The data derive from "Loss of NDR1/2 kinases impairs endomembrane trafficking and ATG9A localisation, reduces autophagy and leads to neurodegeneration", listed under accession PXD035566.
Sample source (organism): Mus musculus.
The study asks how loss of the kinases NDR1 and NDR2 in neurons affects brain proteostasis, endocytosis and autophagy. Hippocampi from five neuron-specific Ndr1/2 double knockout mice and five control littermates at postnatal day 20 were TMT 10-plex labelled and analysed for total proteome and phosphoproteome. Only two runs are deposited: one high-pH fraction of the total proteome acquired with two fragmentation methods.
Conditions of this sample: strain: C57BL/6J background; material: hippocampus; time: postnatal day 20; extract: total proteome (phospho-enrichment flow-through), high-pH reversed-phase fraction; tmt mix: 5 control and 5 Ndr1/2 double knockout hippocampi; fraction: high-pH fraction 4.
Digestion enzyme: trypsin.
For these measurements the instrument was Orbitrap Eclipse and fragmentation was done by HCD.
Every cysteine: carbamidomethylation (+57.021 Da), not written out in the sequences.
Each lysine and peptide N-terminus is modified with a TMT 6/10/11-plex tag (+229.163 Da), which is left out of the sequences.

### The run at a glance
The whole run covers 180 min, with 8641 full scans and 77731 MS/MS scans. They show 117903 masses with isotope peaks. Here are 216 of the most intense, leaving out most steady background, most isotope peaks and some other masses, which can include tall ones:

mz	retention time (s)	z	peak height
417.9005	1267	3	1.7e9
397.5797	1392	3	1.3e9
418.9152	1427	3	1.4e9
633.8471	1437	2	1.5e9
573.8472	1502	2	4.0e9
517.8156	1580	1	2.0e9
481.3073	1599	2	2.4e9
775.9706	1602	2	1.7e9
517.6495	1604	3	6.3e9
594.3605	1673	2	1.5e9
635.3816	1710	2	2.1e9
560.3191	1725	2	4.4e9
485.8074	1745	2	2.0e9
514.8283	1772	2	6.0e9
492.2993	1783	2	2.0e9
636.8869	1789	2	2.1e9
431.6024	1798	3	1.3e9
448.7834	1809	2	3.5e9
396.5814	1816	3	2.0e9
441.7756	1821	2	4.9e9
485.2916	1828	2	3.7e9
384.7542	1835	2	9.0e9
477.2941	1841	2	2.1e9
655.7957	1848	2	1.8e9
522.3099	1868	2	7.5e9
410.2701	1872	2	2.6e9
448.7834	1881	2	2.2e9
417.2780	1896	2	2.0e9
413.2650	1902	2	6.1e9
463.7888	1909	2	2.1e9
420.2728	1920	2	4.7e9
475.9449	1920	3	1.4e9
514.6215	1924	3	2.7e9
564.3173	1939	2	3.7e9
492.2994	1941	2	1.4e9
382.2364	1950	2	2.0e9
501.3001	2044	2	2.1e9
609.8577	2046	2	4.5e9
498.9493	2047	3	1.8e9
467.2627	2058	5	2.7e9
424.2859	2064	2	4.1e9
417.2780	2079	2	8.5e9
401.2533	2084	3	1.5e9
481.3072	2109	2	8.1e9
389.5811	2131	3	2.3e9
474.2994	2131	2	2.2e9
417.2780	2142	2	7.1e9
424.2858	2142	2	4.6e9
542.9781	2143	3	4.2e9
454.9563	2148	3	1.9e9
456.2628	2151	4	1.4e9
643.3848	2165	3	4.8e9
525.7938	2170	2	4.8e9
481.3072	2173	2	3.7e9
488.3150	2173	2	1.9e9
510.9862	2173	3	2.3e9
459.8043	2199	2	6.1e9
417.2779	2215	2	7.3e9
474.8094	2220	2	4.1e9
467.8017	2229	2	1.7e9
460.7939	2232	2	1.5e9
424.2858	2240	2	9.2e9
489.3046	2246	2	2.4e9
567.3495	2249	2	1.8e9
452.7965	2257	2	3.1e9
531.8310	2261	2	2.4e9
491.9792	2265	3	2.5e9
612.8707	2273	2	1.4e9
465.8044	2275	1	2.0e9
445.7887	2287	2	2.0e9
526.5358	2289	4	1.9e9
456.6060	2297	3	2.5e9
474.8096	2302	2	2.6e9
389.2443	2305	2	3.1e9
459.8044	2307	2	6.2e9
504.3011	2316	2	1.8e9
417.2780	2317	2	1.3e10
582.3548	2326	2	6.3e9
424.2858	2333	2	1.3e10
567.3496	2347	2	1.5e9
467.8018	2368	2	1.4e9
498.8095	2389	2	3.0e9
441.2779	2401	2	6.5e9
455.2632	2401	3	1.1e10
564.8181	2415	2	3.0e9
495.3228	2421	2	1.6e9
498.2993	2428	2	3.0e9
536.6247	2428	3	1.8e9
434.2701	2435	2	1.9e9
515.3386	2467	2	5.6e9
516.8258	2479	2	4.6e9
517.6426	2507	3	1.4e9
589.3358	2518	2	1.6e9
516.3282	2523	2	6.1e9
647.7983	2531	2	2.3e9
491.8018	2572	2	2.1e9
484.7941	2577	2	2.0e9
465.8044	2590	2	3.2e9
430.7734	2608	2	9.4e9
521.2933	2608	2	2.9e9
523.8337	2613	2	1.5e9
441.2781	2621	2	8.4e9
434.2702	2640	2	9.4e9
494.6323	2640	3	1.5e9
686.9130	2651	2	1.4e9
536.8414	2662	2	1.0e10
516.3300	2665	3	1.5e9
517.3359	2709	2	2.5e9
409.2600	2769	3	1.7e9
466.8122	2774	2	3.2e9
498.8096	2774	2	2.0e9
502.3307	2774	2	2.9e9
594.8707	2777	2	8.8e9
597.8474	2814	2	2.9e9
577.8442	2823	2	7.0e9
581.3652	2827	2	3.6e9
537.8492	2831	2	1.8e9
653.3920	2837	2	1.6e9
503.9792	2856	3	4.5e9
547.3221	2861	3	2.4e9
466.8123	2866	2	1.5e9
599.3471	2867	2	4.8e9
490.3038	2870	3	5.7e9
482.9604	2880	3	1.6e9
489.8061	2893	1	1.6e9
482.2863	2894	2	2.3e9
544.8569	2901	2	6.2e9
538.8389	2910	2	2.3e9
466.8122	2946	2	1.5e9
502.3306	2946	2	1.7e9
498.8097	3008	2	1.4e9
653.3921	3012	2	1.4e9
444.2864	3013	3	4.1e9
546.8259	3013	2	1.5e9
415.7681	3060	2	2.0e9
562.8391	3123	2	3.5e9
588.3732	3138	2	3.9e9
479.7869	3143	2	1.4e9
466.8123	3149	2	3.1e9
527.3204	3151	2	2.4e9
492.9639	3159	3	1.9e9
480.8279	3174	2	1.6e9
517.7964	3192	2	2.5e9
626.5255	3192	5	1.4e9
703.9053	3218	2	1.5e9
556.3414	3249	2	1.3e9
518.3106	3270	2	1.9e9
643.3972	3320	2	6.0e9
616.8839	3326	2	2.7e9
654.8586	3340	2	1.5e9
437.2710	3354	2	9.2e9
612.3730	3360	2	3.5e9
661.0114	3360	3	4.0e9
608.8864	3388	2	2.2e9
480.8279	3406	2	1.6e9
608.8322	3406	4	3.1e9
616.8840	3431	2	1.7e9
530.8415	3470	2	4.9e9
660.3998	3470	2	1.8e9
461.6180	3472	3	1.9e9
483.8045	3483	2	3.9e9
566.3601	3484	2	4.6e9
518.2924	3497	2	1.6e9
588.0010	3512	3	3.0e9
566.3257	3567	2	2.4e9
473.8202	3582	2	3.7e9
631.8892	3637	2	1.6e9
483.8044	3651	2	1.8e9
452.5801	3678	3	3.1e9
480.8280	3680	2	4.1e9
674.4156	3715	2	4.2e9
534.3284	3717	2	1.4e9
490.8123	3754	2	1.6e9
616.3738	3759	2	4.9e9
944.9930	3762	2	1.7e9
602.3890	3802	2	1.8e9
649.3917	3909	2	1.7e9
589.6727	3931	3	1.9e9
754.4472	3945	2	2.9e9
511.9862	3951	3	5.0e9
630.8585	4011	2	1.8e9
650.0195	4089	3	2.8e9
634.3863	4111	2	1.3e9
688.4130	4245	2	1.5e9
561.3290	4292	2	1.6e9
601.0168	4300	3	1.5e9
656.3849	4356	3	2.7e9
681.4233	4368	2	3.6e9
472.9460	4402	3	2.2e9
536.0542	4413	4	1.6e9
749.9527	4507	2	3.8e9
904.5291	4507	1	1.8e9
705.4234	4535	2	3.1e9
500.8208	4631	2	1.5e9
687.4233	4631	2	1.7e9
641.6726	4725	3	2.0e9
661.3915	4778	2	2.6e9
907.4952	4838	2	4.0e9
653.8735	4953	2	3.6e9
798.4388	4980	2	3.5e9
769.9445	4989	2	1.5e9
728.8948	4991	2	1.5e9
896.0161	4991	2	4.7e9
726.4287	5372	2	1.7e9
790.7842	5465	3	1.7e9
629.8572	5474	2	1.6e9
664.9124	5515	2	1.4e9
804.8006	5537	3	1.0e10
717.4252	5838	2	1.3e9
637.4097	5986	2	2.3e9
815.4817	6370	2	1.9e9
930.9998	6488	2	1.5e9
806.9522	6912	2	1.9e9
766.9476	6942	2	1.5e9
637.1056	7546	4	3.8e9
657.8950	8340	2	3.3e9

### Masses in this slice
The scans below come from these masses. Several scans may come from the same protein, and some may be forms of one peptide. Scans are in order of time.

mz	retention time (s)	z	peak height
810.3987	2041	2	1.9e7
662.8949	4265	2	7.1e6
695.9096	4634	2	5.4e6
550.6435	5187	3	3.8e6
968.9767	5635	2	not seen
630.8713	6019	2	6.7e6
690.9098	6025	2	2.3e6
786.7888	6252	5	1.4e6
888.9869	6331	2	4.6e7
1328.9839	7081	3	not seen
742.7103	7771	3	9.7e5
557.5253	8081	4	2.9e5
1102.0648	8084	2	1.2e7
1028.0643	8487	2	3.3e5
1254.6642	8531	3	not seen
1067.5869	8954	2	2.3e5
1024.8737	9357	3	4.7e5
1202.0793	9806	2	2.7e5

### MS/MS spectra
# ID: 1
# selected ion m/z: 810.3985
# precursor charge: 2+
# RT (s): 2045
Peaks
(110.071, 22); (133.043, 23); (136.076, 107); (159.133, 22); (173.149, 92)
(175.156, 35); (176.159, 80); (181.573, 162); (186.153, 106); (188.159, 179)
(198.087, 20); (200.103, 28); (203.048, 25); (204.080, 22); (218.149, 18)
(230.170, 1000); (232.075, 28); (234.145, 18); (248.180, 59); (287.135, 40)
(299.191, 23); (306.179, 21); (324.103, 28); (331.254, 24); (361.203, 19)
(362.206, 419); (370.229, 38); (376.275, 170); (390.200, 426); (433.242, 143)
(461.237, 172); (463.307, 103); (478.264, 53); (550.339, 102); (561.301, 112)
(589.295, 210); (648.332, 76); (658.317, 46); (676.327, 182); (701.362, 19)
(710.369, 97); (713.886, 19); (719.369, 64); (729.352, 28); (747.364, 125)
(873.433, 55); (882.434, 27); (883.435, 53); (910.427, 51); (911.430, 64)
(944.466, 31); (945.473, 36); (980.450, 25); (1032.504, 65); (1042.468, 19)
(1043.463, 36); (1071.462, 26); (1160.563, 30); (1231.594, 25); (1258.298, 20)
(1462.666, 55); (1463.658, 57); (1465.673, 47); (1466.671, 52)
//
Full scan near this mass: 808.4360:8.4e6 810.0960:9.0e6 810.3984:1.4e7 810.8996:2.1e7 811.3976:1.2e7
Top candidate: CAQSAYCSSK (99%)
From: Myotubularin-related protein 9 (Mtmr9, Q9Z2D0)
Fragment assignments:
230.170	whole tag
390.200	b1
362.206	a1
589.295	b3
676.327	b4
461.237	b2
376.275	y1
433.242	a2
747.364	b5
561.301	a3
136.076	imm. Y
463.307	y2
550.339	y3
710.369	y4
648.332	a4
719.369	a5
873.433	y5
910.427	b6
658.317	b4-18
287.135	internal-AQS
945.473	y6 M+1
944.466	y6
729.352	b5-18
324.103	internal-YC
200.103	internal-AQ
882.434	a6
133.043	imm. C(cam)

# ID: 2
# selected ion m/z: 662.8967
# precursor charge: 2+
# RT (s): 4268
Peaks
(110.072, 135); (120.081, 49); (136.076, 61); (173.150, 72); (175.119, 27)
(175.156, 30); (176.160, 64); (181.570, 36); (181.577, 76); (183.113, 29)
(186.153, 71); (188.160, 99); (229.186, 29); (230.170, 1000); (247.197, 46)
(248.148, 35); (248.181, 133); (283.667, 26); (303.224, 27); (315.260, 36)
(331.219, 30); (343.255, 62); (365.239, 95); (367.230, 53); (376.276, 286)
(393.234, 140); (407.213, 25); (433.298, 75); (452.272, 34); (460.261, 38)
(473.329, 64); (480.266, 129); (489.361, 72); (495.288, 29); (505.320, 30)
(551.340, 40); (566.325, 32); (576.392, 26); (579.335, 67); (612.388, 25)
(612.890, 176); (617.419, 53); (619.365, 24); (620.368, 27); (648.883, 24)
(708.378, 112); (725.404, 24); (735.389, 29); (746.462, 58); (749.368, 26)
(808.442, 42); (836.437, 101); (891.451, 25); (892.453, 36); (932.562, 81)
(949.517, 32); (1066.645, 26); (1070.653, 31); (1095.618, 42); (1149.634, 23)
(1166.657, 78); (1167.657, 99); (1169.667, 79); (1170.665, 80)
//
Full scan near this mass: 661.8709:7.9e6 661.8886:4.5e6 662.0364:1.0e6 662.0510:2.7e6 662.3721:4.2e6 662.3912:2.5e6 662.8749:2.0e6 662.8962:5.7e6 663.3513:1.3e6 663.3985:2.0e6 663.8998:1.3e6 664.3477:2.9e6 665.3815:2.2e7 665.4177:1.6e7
Top candidate: YSVEQLK (99%)
From: Protein phosphatase Slingshot homolog 2 (Ssh2, Q5SW75)
Fragment assignments:
230.170	whole tag
376.276	y1
393.234	b1
480.266	b2
708.378	b4
836.437	b5
365.239	a1
932.562	y6
489.361	y2
579.335	b3
136.076	imm. Y
746.462	y4
617.419	y3
808.442	a5
551.340	a3
452.272	a2
949.517	b6

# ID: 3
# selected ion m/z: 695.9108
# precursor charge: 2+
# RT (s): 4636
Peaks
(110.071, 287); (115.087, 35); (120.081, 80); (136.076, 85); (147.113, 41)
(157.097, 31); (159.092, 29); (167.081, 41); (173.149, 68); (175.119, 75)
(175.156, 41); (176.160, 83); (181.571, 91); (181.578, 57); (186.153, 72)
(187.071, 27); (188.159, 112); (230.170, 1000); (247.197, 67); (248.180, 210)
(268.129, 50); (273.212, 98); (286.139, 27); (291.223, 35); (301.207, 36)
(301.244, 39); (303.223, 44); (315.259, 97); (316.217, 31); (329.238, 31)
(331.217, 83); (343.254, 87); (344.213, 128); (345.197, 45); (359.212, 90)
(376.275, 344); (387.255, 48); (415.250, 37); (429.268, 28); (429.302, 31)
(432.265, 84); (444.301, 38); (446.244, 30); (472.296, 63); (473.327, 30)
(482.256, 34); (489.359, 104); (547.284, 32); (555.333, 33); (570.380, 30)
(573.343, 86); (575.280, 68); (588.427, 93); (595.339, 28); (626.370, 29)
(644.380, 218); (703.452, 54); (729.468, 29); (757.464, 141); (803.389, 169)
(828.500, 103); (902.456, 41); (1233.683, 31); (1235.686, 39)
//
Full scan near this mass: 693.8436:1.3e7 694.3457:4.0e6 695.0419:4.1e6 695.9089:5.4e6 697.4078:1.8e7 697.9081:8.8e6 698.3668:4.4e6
Top candidate: NACIDVLK (99%)
From: Ubiquitin carboxyl-terminal hydrolase 34 (Usp34, Q6ZQ93)
Fragment assignments:
230.170	whole tag
376.275	y1
803.389	b5
344.213	b1
489.359	y2
588.427	y3
575.280	b3
703.452	y4
387.255	a2
902.456	b6
415.250	b2
547.284	a3
316.217	a1

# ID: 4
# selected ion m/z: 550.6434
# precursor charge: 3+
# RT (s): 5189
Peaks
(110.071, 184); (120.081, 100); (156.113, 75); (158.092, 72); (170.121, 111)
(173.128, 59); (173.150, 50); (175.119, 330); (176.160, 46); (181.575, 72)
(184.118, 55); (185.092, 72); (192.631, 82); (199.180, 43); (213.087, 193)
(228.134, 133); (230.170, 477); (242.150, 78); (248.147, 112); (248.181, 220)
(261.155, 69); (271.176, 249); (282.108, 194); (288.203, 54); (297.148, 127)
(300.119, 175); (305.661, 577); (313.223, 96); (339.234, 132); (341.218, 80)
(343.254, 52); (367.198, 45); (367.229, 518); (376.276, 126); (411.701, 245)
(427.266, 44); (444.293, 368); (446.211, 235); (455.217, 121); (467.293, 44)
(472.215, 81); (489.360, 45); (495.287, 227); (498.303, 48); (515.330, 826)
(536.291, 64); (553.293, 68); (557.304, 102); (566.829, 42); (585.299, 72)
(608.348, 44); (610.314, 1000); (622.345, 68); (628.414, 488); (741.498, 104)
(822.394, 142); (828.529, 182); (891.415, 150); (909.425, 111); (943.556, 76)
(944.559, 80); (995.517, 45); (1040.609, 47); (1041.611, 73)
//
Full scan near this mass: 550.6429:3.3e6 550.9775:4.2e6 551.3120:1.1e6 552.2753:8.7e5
Top candidate: HQDPDSLIAGVIR (99%)
From: TBC1 domain family member 17 (Tbc1d17, Q8BYH7)
Fragment assignments:
610.314	b3
515.330	y5
305.661	b3^2
367.229	b1
628.414	y6
230.170	whole tag
444.293	y4
175.119	y1
271.176	y2-17
411.701	b5^2
446.211	b6-18^2
495.287	b2
282.108	internal-PDS-18
213.087	internal-DP
110.071	imm. H
828.529	y8
300.119	internal-PDS
891.415	b6-18
822.394	b5
228.134	internal-AGV
339.234	a1
297.148	b3-17^2
455.217	b6^2
248.147	b2^2
909.425	b6
741.498	y7
944.559	y9 M+1
341.218	internal-IAGV
242.150	internal-IAG
943.556	y9
185.092	internal-DP-28
158.092	y1-17
184.118	b1^2
288.203	y2
498.303	y5-17
1040.609	y10
467.293	a2
427.266	y4-17

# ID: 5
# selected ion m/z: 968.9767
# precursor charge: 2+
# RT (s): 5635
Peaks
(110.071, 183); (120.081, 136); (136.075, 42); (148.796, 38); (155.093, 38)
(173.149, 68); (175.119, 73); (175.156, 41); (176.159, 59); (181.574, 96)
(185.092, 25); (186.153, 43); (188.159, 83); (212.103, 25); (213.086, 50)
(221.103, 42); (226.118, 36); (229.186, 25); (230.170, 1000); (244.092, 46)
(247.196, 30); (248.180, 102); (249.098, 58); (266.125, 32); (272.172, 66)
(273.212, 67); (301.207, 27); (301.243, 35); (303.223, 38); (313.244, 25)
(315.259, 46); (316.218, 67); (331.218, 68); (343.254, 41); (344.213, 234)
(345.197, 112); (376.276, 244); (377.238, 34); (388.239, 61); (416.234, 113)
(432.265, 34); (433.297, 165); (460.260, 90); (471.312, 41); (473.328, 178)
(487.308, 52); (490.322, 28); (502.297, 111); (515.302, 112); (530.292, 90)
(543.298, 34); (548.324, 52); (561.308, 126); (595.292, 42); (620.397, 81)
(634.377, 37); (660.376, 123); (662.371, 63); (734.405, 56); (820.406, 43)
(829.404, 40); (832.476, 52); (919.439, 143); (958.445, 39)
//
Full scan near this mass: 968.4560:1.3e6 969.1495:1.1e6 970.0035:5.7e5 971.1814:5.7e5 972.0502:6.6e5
Top candidate: NWPSDEM[Oxidation]PDFPK (99%)
From: Rho GTPase-activating protein 1 (Arhgap1, Q5FWK3)
Fragment assignments:
230.170	whole tag
376.276	y1
344.213	b1
473.328	y2
120.081	imm. F
502.297	a2
530.292	b2
620.397	y3
316.218	a1
832.476	y5
829.404	b5
958.445	b6

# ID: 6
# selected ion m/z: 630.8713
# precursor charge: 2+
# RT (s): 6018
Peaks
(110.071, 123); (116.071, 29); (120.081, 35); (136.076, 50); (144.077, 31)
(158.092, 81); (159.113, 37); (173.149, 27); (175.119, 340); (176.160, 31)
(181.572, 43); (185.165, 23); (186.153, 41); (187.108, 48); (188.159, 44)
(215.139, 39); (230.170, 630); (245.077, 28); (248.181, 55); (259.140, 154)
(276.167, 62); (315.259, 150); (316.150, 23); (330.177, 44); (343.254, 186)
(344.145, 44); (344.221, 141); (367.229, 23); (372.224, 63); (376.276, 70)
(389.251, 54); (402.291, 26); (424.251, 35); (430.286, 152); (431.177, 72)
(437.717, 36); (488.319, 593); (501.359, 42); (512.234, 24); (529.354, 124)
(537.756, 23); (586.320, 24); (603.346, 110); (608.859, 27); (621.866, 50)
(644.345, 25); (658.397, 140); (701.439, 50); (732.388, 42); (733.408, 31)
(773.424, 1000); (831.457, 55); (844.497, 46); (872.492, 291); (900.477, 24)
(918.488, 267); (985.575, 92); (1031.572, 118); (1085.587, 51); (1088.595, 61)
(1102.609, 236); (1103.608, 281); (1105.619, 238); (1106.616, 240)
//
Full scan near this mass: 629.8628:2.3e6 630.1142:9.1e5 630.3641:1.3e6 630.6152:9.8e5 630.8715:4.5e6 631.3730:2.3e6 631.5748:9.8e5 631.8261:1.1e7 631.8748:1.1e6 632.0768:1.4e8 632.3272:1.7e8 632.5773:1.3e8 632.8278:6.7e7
Top candidate: LSVEDVLTR (99%)
From: TBC1 domain family member 17 (Tbc1d17, Q8BYH7)
Fragment assignments:
773.424	b5
230.170	whole tag
488.319	y4
175.119	y1
872.492	b6
918.488	y8
343.254	b1
259.140	y2-17
430.286	b2
315.259	a1
658.397	b4
529.354	b3
603.346	y5
985.575	b7
158.092	y1-17
431.177	internal-SVED
372.224	y3-17
276.167	y2
831.457	y7
389.251	y3
621.866	precursor-18^2
187.108	internal-SV
844.497	a6
344.145	internal-VED
501.359	a3
732.388	y6
215.139	internal-LT
159.113	internal-SV-28
245.077	internal-ED
402.291	a2
900.477	y8-18
586.320	y5-17
316.150	internal-SVE

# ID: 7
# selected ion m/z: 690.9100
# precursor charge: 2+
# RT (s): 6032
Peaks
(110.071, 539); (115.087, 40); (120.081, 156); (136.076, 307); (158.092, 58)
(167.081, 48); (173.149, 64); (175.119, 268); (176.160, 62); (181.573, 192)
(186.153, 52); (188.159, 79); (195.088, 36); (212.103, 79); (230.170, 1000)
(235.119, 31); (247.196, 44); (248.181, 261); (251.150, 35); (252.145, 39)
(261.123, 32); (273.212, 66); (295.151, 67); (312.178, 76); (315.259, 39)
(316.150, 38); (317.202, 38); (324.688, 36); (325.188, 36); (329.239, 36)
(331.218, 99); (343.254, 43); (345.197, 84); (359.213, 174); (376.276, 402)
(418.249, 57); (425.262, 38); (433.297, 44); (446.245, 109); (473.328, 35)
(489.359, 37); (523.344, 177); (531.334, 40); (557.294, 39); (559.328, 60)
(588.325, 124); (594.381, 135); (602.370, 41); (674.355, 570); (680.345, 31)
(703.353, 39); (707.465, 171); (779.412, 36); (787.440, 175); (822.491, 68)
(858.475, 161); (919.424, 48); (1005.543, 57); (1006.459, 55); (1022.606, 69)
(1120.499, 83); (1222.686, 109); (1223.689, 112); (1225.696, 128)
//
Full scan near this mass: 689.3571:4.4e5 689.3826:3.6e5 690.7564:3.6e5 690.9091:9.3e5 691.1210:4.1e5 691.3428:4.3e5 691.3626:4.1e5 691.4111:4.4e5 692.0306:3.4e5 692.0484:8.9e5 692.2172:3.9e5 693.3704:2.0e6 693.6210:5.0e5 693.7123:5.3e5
Top candidate: ESLDLAFK (99%)
From: Ubiquitin carboxyl-terminal hydrolase 34 (Usp34, Q6ZQ93)
Fragment assignments:
230.170	whole tag
674.355	b4
376.276	y1
523.344	y2
787.440	b5
359.213	b1
707.465	y4
858.475	b6
120.081	imm. F
594.381	y3
446.245	b2
331.218	a1
1022.606	y7
822.491	y5
559.328	b3
418.249	a2
1005.543	b7
531.334	a3
316.150	internal-SLD

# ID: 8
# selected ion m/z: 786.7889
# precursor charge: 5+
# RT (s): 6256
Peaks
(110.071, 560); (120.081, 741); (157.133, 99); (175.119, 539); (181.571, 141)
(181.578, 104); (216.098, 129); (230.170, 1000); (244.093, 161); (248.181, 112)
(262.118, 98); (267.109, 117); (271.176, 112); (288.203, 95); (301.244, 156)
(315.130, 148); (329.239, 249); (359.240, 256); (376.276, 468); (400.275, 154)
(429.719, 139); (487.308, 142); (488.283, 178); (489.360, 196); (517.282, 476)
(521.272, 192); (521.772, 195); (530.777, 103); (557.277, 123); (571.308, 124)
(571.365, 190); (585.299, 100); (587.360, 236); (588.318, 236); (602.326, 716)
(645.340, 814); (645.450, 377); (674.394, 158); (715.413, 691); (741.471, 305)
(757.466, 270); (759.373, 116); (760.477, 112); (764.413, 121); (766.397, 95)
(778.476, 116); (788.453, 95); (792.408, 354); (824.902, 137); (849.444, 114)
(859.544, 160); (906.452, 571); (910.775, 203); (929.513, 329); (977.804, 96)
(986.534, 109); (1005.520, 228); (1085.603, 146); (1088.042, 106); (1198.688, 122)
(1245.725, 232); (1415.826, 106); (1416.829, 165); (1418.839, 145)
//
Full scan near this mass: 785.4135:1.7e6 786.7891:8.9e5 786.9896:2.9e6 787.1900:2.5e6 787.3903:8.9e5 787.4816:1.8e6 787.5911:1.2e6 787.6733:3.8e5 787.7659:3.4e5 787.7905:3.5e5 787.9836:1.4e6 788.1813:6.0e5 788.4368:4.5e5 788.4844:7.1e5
Top candidate: TADAGFNVFTQHEVLHRPFGCDAESQALNEAIR (90%)
From: ABL proto-oncogene 2, non-receptor tyrosine kinase (Abl2, G3UWQ2)
Fragment assignments:
230.170	whole tag
645.340	b5
120.081	imm. F
602.326	y5
715.413	y6
906.452	b7
110.071	imm. H
175.119	y1
517.282	b3
792.408	b6
359.240	y3
588.318	b4
1005.520	b8
488.283	y4
244.093	internal-NE
315.130	internal-NEA
216.098	internal-SQ
557.277	y10-17^2
764.413	a6
267.109	internal-HE
271.176	y2-17
585.299	y5-17
262.118	internal-FN
288.203	y2
Further peaks fit a co-eluting peptide: VASLDVDGVIK, 2+, precursor 787.48. Ions: y1 376.276, b2 400.275, b3 487.308, y2 489.360, y4 645.450, y5 760.477, y6 859.544, b7 929.513, b8 986.534, b9 1085.603, b10 1198.688, y10 1245.725

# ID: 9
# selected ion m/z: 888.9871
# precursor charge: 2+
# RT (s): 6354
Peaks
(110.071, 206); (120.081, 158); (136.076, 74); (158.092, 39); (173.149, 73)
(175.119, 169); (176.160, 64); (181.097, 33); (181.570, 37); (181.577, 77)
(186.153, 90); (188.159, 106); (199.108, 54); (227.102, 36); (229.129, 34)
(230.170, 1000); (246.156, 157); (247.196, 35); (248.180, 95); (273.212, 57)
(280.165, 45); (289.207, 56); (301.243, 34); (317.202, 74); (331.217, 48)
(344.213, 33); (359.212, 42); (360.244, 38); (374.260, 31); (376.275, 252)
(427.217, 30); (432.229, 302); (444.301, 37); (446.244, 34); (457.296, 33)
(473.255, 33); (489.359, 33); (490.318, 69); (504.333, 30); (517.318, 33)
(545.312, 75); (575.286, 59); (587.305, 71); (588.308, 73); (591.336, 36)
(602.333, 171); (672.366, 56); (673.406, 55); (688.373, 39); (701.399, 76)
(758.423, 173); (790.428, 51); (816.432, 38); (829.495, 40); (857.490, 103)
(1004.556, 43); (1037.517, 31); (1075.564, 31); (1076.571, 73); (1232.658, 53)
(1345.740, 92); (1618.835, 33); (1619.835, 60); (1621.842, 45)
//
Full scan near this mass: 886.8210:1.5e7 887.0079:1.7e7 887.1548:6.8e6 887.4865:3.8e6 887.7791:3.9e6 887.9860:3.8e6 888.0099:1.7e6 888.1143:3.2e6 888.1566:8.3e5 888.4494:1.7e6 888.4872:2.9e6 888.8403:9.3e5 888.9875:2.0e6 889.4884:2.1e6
Top candidate: SDLGVGVFTPTVEAR (99%)
From: Receptor-type tyrosine-protein phosphatase F (Ptprf, A2A8L5)
Fragment assignments:
230.170	whole tag
432.229	b2
758.423	b6
602.333	b4
175.119	y1
120.081	imm. F
246.156	y2
857.490	b7
1345.740	y13
701.399	b5
545.312	b3
317.202	b1
1076.571	y10
289.207	a1
672.366	y6
673.406	a5
1232.658	y12
1004.556	b8
829.495	a7
158.092	y1-17
229.129	y2-17
517.318	a3
427.217	internal-PTVE

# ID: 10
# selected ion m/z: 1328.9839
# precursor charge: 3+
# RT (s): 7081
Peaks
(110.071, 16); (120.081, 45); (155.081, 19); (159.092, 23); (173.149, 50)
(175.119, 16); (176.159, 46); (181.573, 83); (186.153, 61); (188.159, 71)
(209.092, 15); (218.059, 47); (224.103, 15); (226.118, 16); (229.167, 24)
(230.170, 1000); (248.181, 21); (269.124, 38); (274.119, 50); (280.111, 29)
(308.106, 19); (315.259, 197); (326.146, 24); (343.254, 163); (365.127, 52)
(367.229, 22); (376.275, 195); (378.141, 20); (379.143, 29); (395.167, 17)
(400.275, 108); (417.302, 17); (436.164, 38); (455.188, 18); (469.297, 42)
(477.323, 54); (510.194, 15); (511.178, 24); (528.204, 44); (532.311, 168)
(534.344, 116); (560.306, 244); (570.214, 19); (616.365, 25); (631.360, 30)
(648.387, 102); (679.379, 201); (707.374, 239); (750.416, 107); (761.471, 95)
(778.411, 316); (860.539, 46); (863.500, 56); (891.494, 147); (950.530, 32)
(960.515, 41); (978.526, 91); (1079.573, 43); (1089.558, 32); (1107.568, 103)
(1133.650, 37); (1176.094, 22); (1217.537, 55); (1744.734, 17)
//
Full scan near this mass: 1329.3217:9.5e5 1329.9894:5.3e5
Top candidate: unassigned

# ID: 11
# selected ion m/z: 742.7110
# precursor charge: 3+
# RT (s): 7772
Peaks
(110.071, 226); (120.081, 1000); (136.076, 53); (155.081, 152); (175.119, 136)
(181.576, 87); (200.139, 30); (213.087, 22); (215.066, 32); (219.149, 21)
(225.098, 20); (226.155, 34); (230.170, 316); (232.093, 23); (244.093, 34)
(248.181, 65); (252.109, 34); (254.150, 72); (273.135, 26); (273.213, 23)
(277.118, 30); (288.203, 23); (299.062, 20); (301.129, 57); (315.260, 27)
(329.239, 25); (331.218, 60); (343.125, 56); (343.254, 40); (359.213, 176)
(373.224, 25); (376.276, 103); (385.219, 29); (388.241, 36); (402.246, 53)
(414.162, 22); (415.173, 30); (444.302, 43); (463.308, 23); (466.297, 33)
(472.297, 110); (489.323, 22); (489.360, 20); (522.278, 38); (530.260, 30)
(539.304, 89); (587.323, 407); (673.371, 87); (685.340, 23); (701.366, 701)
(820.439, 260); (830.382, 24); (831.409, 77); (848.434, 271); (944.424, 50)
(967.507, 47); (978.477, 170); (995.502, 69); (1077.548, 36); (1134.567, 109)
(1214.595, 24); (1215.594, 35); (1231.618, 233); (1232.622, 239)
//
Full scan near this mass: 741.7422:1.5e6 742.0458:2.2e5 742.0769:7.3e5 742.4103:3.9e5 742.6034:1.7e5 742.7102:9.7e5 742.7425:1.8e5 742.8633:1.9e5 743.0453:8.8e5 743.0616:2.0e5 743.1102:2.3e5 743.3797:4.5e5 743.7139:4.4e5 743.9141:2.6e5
Top candidate: EIDNFFPGVFEYHNIR (99%)
From: Protein phosphatase Slingshot homolog 2 (Ssh2, Q5SW75)
Fragment assignments:
120.081	imm. F
701.366	b4
587.323	b3
230.170	whole tag
848.434	b5
820.439	a5
1232.622	y10 M+1
1231.618	y10
110.071	imm. H
359.213	b1
978.477	y7
155.081	internal-PG
175.119	y1
472.297	b2
1134.567	y9
539.304	y4
673.371	a4
831.409	y6
254.150	internal-PGV
995.502	b6
331.218	a1
301.129	internal-YH
402.246	y3
136.076	imm. Y
967.507	a6
444.302	a2
522.278	y4-17
1077.548	y8
1215.594	y10-17 M+1
252.109	internal-HN
415.173	internal-YHN
530.260	internal-PGVFE
277.118	internal-FE
385.219	y3-17
273.135	internal-YH-28
1214.595	y10-17
288.203	y2
685.340	y5-17

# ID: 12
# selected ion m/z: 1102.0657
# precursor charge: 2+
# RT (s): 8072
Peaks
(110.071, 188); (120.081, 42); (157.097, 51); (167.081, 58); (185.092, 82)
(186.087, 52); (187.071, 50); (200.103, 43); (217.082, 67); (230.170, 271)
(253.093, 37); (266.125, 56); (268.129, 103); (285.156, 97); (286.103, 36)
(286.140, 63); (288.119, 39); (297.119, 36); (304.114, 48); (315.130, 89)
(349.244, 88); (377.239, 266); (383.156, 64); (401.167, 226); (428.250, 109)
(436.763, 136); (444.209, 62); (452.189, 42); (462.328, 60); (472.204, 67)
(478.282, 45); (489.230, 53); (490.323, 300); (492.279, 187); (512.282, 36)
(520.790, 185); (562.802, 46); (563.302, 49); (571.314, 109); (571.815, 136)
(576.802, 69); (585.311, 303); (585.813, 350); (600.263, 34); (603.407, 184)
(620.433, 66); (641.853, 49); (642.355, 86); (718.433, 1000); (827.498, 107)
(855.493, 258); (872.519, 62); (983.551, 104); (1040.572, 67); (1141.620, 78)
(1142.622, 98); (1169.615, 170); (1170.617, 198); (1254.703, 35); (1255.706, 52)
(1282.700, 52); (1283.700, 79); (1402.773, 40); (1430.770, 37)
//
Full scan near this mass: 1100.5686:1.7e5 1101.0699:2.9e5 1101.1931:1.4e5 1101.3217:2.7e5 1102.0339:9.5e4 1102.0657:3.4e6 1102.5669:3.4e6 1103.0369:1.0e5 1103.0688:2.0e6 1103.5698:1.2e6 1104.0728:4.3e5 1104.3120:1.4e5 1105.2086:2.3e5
Top candidate: FLLDHQGELFPSTDAQGV (99%)
From: Rho GTPase-activating protein 1 (Arhgap1, Q5FWK3)
Fragment assignments:
718.433	b4
490.323	b2
230.170	whole tag
377.239	b1
855.493	b5
401.167	internal-PSTD
1170.617	b8 M+1
110.071	imm. H
603.407	b3
1169.615	b8
827.498	a5
983.551	b6
1142.622	a8 M+1
285.156	y3-18
315.130	internal-QGE
349.244	a1
185.092	internal-PS
1283.700	b9 M+1
1141.620	a8
1040.572	b7
217.082	internal-TD
472.204	y5-17
286.140	y3-17
462.328	a2
167.081	internal-PS-18
266.125	internal-HQ
489.230	y5
1255.706	a9 M+1
186.087	internal-QG
1282.700	b9
157.097	y2-18
187.071	internal-GE
641.853	b9^2
304.114	internal-STD
200.103	internal-AQ
452.189	internal-HQGE
120.081	imm. F
288.119	internal-TDA
253.093	internal-DH
286.103	internal-STD-18
297.119	internal-QGE-18
1254.703	a9
600.263	internal-PSTDAQ

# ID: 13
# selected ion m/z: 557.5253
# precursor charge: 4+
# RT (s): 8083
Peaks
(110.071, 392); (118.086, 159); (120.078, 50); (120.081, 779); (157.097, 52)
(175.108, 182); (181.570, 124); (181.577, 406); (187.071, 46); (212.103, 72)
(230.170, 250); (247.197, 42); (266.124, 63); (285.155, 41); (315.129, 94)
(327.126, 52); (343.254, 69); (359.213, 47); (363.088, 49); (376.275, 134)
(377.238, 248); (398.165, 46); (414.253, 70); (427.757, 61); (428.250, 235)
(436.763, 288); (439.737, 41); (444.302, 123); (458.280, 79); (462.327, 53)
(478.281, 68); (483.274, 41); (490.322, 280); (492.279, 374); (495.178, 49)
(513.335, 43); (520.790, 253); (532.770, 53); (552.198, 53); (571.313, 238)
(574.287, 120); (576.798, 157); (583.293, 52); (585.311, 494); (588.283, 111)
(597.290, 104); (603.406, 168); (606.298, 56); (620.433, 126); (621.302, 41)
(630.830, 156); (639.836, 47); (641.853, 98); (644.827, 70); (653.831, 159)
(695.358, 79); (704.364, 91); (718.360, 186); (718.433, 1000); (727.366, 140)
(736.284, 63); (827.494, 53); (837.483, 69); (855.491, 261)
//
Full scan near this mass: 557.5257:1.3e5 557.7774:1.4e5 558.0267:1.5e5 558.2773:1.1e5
Relative to scan 12, the neutral mass is about 23.96 Da heavier. The peaks in common include that scan's b1, b2, b3, b4 and b5. Moved by the same mass, divided by the ion's charge: scan 12's b9^2 to 653.831.
Top candidate: FLLDHQGELFPSTDAQGV, carrying an aluminium ion in place of three protons (+23.958 Da) at an undetermined site (90%)
From: Rho GTPase-activating protein 1 (Arhgap1, Q5FWK3)
Fragment assignments:
718.433	b4
120.081	imm. F
110.071	imm. H
492.279	b6^2
490.322	b2
855.491	b5
520.790	b7^2
230.170	whole tag
377.238	b1
428.250	b5^2
718.360	b10-18^2
175.108	y2
603.406	b3
653.831	b9^2
118.086	y1
727.366	b10^2
588.283	b8-18^2
597.290	b8^2
315.129	internal-DAQ
644.827	b9-18^2
837.483	b5-18
266.124	internal-HQ
462.327	a2
827.494	a5
157.097	y2-18
187.071	internal-DA
483.274	b6-18^2
285.155	y3-18

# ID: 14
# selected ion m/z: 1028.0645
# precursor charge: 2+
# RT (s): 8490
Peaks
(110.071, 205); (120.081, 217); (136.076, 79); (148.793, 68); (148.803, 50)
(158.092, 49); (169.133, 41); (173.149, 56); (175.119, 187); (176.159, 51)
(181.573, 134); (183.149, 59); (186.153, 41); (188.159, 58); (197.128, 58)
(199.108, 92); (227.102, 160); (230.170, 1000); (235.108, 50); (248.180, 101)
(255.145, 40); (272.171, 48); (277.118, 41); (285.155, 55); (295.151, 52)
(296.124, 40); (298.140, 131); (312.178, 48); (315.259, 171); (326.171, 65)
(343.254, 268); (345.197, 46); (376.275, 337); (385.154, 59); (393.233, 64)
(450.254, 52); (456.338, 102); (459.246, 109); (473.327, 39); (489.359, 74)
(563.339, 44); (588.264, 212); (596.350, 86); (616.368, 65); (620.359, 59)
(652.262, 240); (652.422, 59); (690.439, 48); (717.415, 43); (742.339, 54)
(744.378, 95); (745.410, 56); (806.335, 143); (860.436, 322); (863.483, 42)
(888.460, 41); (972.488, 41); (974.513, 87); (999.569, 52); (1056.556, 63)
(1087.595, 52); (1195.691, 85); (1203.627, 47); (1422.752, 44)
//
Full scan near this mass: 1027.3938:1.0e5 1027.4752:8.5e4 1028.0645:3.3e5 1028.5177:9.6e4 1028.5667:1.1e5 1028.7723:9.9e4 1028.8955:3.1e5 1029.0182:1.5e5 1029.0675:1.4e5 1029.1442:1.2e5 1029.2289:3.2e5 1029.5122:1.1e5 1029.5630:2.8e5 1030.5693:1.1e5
Top candidate: LLCEDPVFAEYIK (99%)
From: Ubiquitin carboxyl-terminal hydrolase 34 (Usp34, Q6ZQ93)
Fragment assignments:
230.170	whole tag
376.275	y1
860.436	b5
343.254	b1
120.081	imm. F
315.259	a1
456.338	b2
1195.691	y8
136.076	imm. Y
489.359	y2
616.368	b3
1056.556	b7
652.422	y3
745.410	b4
999.569	y6
1203.627	b8
717.415	a4

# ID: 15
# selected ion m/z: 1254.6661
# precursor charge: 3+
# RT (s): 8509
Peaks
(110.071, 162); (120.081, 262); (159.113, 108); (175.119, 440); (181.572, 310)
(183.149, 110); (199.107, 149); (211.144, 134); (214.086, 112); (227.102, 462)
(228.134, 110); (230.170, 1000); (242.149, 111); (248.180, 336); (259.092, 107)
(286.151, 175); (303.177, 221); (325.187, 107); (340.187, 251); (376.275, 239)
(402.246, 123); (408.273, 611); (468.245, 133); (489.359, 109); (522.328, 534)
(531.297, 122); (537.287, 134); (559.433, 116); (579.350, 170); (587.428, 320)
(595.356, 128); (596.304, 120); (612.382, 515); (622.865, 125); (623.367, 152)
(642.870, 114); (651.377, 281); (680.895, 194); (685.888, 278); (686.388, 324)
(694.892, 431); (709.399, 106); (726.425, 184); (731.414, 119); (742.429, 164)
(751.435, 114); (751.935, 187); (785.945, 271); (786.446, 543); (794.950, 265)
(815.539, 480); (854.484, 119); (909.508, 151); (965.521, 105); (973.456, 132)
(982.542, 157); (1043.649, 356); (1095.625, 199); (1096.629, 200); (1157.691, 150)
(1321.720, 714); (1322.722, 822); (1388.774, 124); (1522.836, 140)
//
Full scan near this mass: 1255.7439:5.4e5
Top candidate: unknown
Some peaks fit a peptide that may have been co-isolated: KLDLDNSGSLSVEEFM[Oxidation]SLPELQQNPLVQR, 3+, precursor 1254.33. Ions: y1 175.119, y2 303.177, y3 402.246, y5 612.382, y6 726.425, b3 815.539, y7 854.484, y8 982.542, b5 1043.649, y9 1095.625, b6 1157.691, y11 1321.720, b9 1388.774

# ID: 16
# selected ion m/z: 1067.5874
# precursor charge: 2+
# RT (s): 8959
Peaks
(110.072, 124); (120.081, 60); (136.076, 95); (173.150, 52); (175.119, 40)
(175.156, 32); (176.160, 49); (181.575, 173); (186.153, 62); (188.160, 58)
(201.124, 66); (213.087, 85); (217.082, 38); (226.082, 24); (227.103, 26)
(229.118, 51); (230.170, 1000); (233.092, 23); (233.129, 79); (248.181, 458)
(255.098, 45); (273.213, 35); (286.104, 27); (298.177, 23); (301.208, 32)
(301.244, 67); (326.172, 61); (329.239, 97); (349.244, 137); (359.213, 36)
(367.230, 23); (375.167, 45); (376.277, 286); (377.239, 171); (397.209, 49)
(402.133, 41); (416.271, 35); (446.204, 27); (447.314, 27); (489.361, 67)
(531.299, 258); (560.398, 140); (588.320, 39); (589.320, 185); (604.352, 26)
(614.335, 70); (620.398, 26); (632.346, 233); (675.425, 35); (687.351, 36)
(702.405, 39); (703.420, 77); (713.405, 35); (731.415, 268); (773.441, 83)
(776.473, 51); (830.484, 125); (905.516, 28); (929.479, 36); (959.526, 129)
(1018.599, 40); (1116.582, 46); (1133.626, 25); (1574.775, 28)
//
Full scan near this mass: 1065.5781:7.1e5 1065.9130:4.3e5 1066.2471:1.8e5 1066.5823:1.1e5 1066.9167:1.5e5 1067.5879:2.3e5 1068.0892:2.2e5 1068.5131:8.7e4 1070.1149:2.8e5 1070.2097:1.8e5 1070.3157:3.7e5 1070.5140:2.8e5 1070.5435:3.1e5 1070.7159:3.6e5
Top candidate: FPDLAVEDLETDALK (99%)
From: Protein phosphatase Slingshot homolog 2 (Ssh2, Q5SW75)
Fragment assignments:
230.170	whole tag
376.277	y1
589.320	b3
377.239	b1
560.398	y3
349.244	a1
773.441	b5
489.361	y2
326.172	internal-PDL
120.081	imm. F
776.473	y5
397.209	internal-PDLA
1116.582	b8
1018.599	y7
702.405	b4
675.425	y4
905.516	y6
1574.775	b12
1133.626	y8

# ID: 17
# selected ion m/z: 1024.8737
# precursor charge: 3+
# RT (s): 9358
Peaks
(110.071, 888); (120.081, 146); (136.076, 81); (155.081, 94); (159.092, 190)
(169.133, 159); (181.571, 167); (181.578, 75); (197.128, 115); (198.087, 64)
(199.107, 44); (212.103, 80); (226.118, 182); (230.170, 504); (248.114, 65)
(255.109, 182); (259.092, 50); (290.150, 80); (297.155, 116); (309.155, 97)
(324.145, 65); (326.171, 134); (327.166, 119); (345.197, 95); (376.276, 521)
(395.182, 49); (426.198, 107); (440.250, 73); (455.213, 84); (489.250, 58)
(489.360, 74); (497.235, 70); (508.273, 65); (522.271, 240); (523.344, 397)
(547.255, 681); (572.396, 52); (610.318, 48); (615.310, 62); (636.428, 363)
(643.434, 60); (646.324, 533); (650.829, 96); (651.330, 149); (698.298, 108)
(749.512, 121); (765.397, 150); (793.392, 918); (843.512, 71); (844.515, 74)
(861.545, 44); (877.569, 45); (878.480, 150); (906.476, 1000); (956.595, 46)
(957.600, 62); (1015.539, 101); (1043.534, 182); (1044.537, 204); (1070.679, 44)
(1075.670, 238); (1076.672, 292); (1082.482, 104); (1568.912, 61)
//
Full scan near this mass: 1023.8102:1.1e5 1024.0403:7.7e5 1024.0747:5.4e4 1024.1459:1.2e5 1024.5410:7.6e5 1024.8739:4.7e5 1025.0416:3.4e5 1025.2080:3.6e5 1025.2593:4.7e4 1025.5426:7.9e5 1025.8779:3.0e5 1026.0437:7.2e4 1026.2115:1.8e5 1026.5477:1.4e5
Top candidate: DSDVFLHWAPVEEAGDPTQILFK (99%)
From: TBC1 domain family member 17 (Tbc1d17, Q8BYH7)
Fragment assignments:
906.476	b6
793.392	b5
110.071	imm. H
547.255	b3
646.324	b4
376.276	y1
230.170	whole tag
523.344	y2
636.428	y3
1076.672	y7 M+1
522.271	b7^2
1075.670	y7
1044.537	b7 M+1
159.092	imm. W
1043.534	b7
169.133	internal-PV-28
765.397	a5
878.480	a6
651.330	b9^2 M+1
120.081	imm. F
326.171	internal-PVE
749.512	y4
327.166	internal-PTQ
197.128	internal-PV
1015.539	y16^2
309.155	internal-PTQ-18
650.829	b9^2
345.197	b1
455.213	internal-PVEE
440.250	internal-PTQI
324.145	internal-HW
615.310	b8^2
259.092	internal-EE
395.182	internal-HWA
877.569	y5
199.107	internal-PT

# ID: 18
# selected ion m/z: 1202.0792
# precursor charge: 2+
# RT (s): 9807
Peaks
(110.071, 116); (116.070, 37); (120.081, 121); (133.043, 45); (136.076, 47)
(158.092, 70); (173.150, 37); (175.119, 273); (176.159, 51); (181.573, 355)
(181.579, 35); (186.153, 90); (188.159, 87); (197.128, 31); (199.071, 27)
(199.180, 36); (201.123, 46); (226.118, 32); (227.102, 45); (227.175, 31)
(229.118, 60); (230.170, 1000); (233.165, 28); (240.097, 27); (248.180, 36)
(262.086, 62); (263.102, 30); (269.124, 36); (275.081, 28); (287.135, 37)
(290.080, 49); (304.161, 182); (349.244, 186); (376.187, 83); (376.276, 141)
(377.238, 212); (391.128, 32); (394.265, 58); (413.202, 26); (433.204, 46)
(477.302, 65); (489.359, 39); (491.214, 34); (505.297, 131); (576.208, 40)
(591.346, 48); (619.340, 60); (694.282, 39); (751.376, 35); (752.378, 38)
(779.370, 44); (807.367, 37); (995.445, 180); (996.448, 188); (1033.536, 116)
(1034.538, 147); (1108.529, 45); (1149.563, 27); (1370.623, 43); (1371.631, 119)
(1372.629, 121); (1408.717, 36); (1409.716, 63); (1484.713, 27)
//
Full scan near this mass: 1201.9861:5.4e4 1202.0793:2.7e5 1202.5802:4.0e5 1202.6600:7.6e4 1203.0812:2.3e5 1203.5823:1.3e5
Top candidate: FQNCTDLFDLILTCEER (99%)
From: RNA polymerase II subunit A C-terminal domain phosphatase SSU72 (Ssu72, Q9CY97)
Fragment assignments:
230.170	whole tag
175.119	y1
377.238	b1
996.448	b6 M+1
349.244	a1
304.161	y2
995.445	b6
1034.538	y8 M+1
505.297	b2
120.081	imm. F
1033.536	y8
376.187	internal-DLF
158.092	y1-17
477.302	a2
619.340	b3
591.346	a3
433.204	y3
133.043	imm. C(cam)
1108.529	b7
779.370	b4
1370.623	b9
576.208	y4-17
694.282	y5
807.367	y6
287.135	y2-17
1408.717	y11
751.376	a4
491.214	internal-DLFD
391.128	internal-TCE

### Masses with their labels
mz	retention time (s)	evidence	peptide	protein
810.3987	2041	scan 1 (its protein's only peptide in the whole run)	CAQSAYCSSK	Mtmr9 (rests on one peptide)
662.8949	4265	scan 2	YSVEQLK	Ssh2
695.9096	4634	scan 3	NACIDVLK	Usp34
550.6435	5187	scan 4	HQDPDSLIAGVIR	Tbc1d17
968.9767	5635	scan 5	NWPSDEM[Oxidation]PDFPK	Arhgap1
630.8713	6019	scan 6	LSVEDVLTR	Tbc1d17
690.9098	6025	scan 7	ESLDLAFK	Usp34
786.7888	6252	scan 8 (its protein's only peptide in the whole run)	TADAGFNVFTQHEVLHRPFGCDAESQALNEAIR	Abl2 (rests on one peptide)
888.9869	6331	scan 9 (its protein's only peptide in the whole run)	SDLGVGVFTPTVEAR	Ptprf (rests on one peptide)
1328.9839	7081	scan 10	unknown	-
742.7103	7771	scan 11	EIDNFFPGVFEYHNIR	Ssh2
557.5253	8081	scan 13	FLLDHQGELFPSTDAQGV and an aluminium ion in place of three protons (+23.958 Da), position not fixed by the fragments	Arhgap1
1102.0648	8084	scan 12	FLLDHQGELFPSTDAQGV	Arhgap1
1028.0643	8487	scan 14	LLCEDPVFAEYIK	Usp34
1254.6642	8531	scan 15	unknown	-
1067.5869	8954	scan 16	FPDLAVEDLETDALK	Ssh2
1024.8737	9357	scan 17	DSDVFLHWAPVEEAGDPTQILFK	Tbc1d17
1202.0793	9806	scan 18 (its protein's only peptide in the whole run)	FQNCTDLFDLILTCEER	Ssu72 (rests on one peptide)

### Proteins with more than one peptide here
- Scans 2, 11 and 16: 3 peptides of Protein phosphatase Slingshot homolog 2 (Ssh2, Q5SW75). These scans cover residues 343-358, 589-603 and 1322-1328 of its 1423 residues.
- Scans 3, 7 and 14: 3 peptides of Ubiquitin carboxyl-terminal hydrolase 34 (Usp34, Q6ZQ93). These scans cover residues 313-320, 3085-3092 and 3243-3255 of its 3582 residues.
- Scans 4, 6 and 17: 3 peptides of TBC1 domain family member 17 (Tbc1d17, Q8BYH7). These scans cover residues 24-36, 41-63 and 562-570 of its 645 residues.
- Scans 5, 12 and 13: 2 peptides of Rho GTPase-activating protein 1 (Arhgap1, Q5FWK3). These scans cover residues 32-43 and 422-439 of its 439 residues.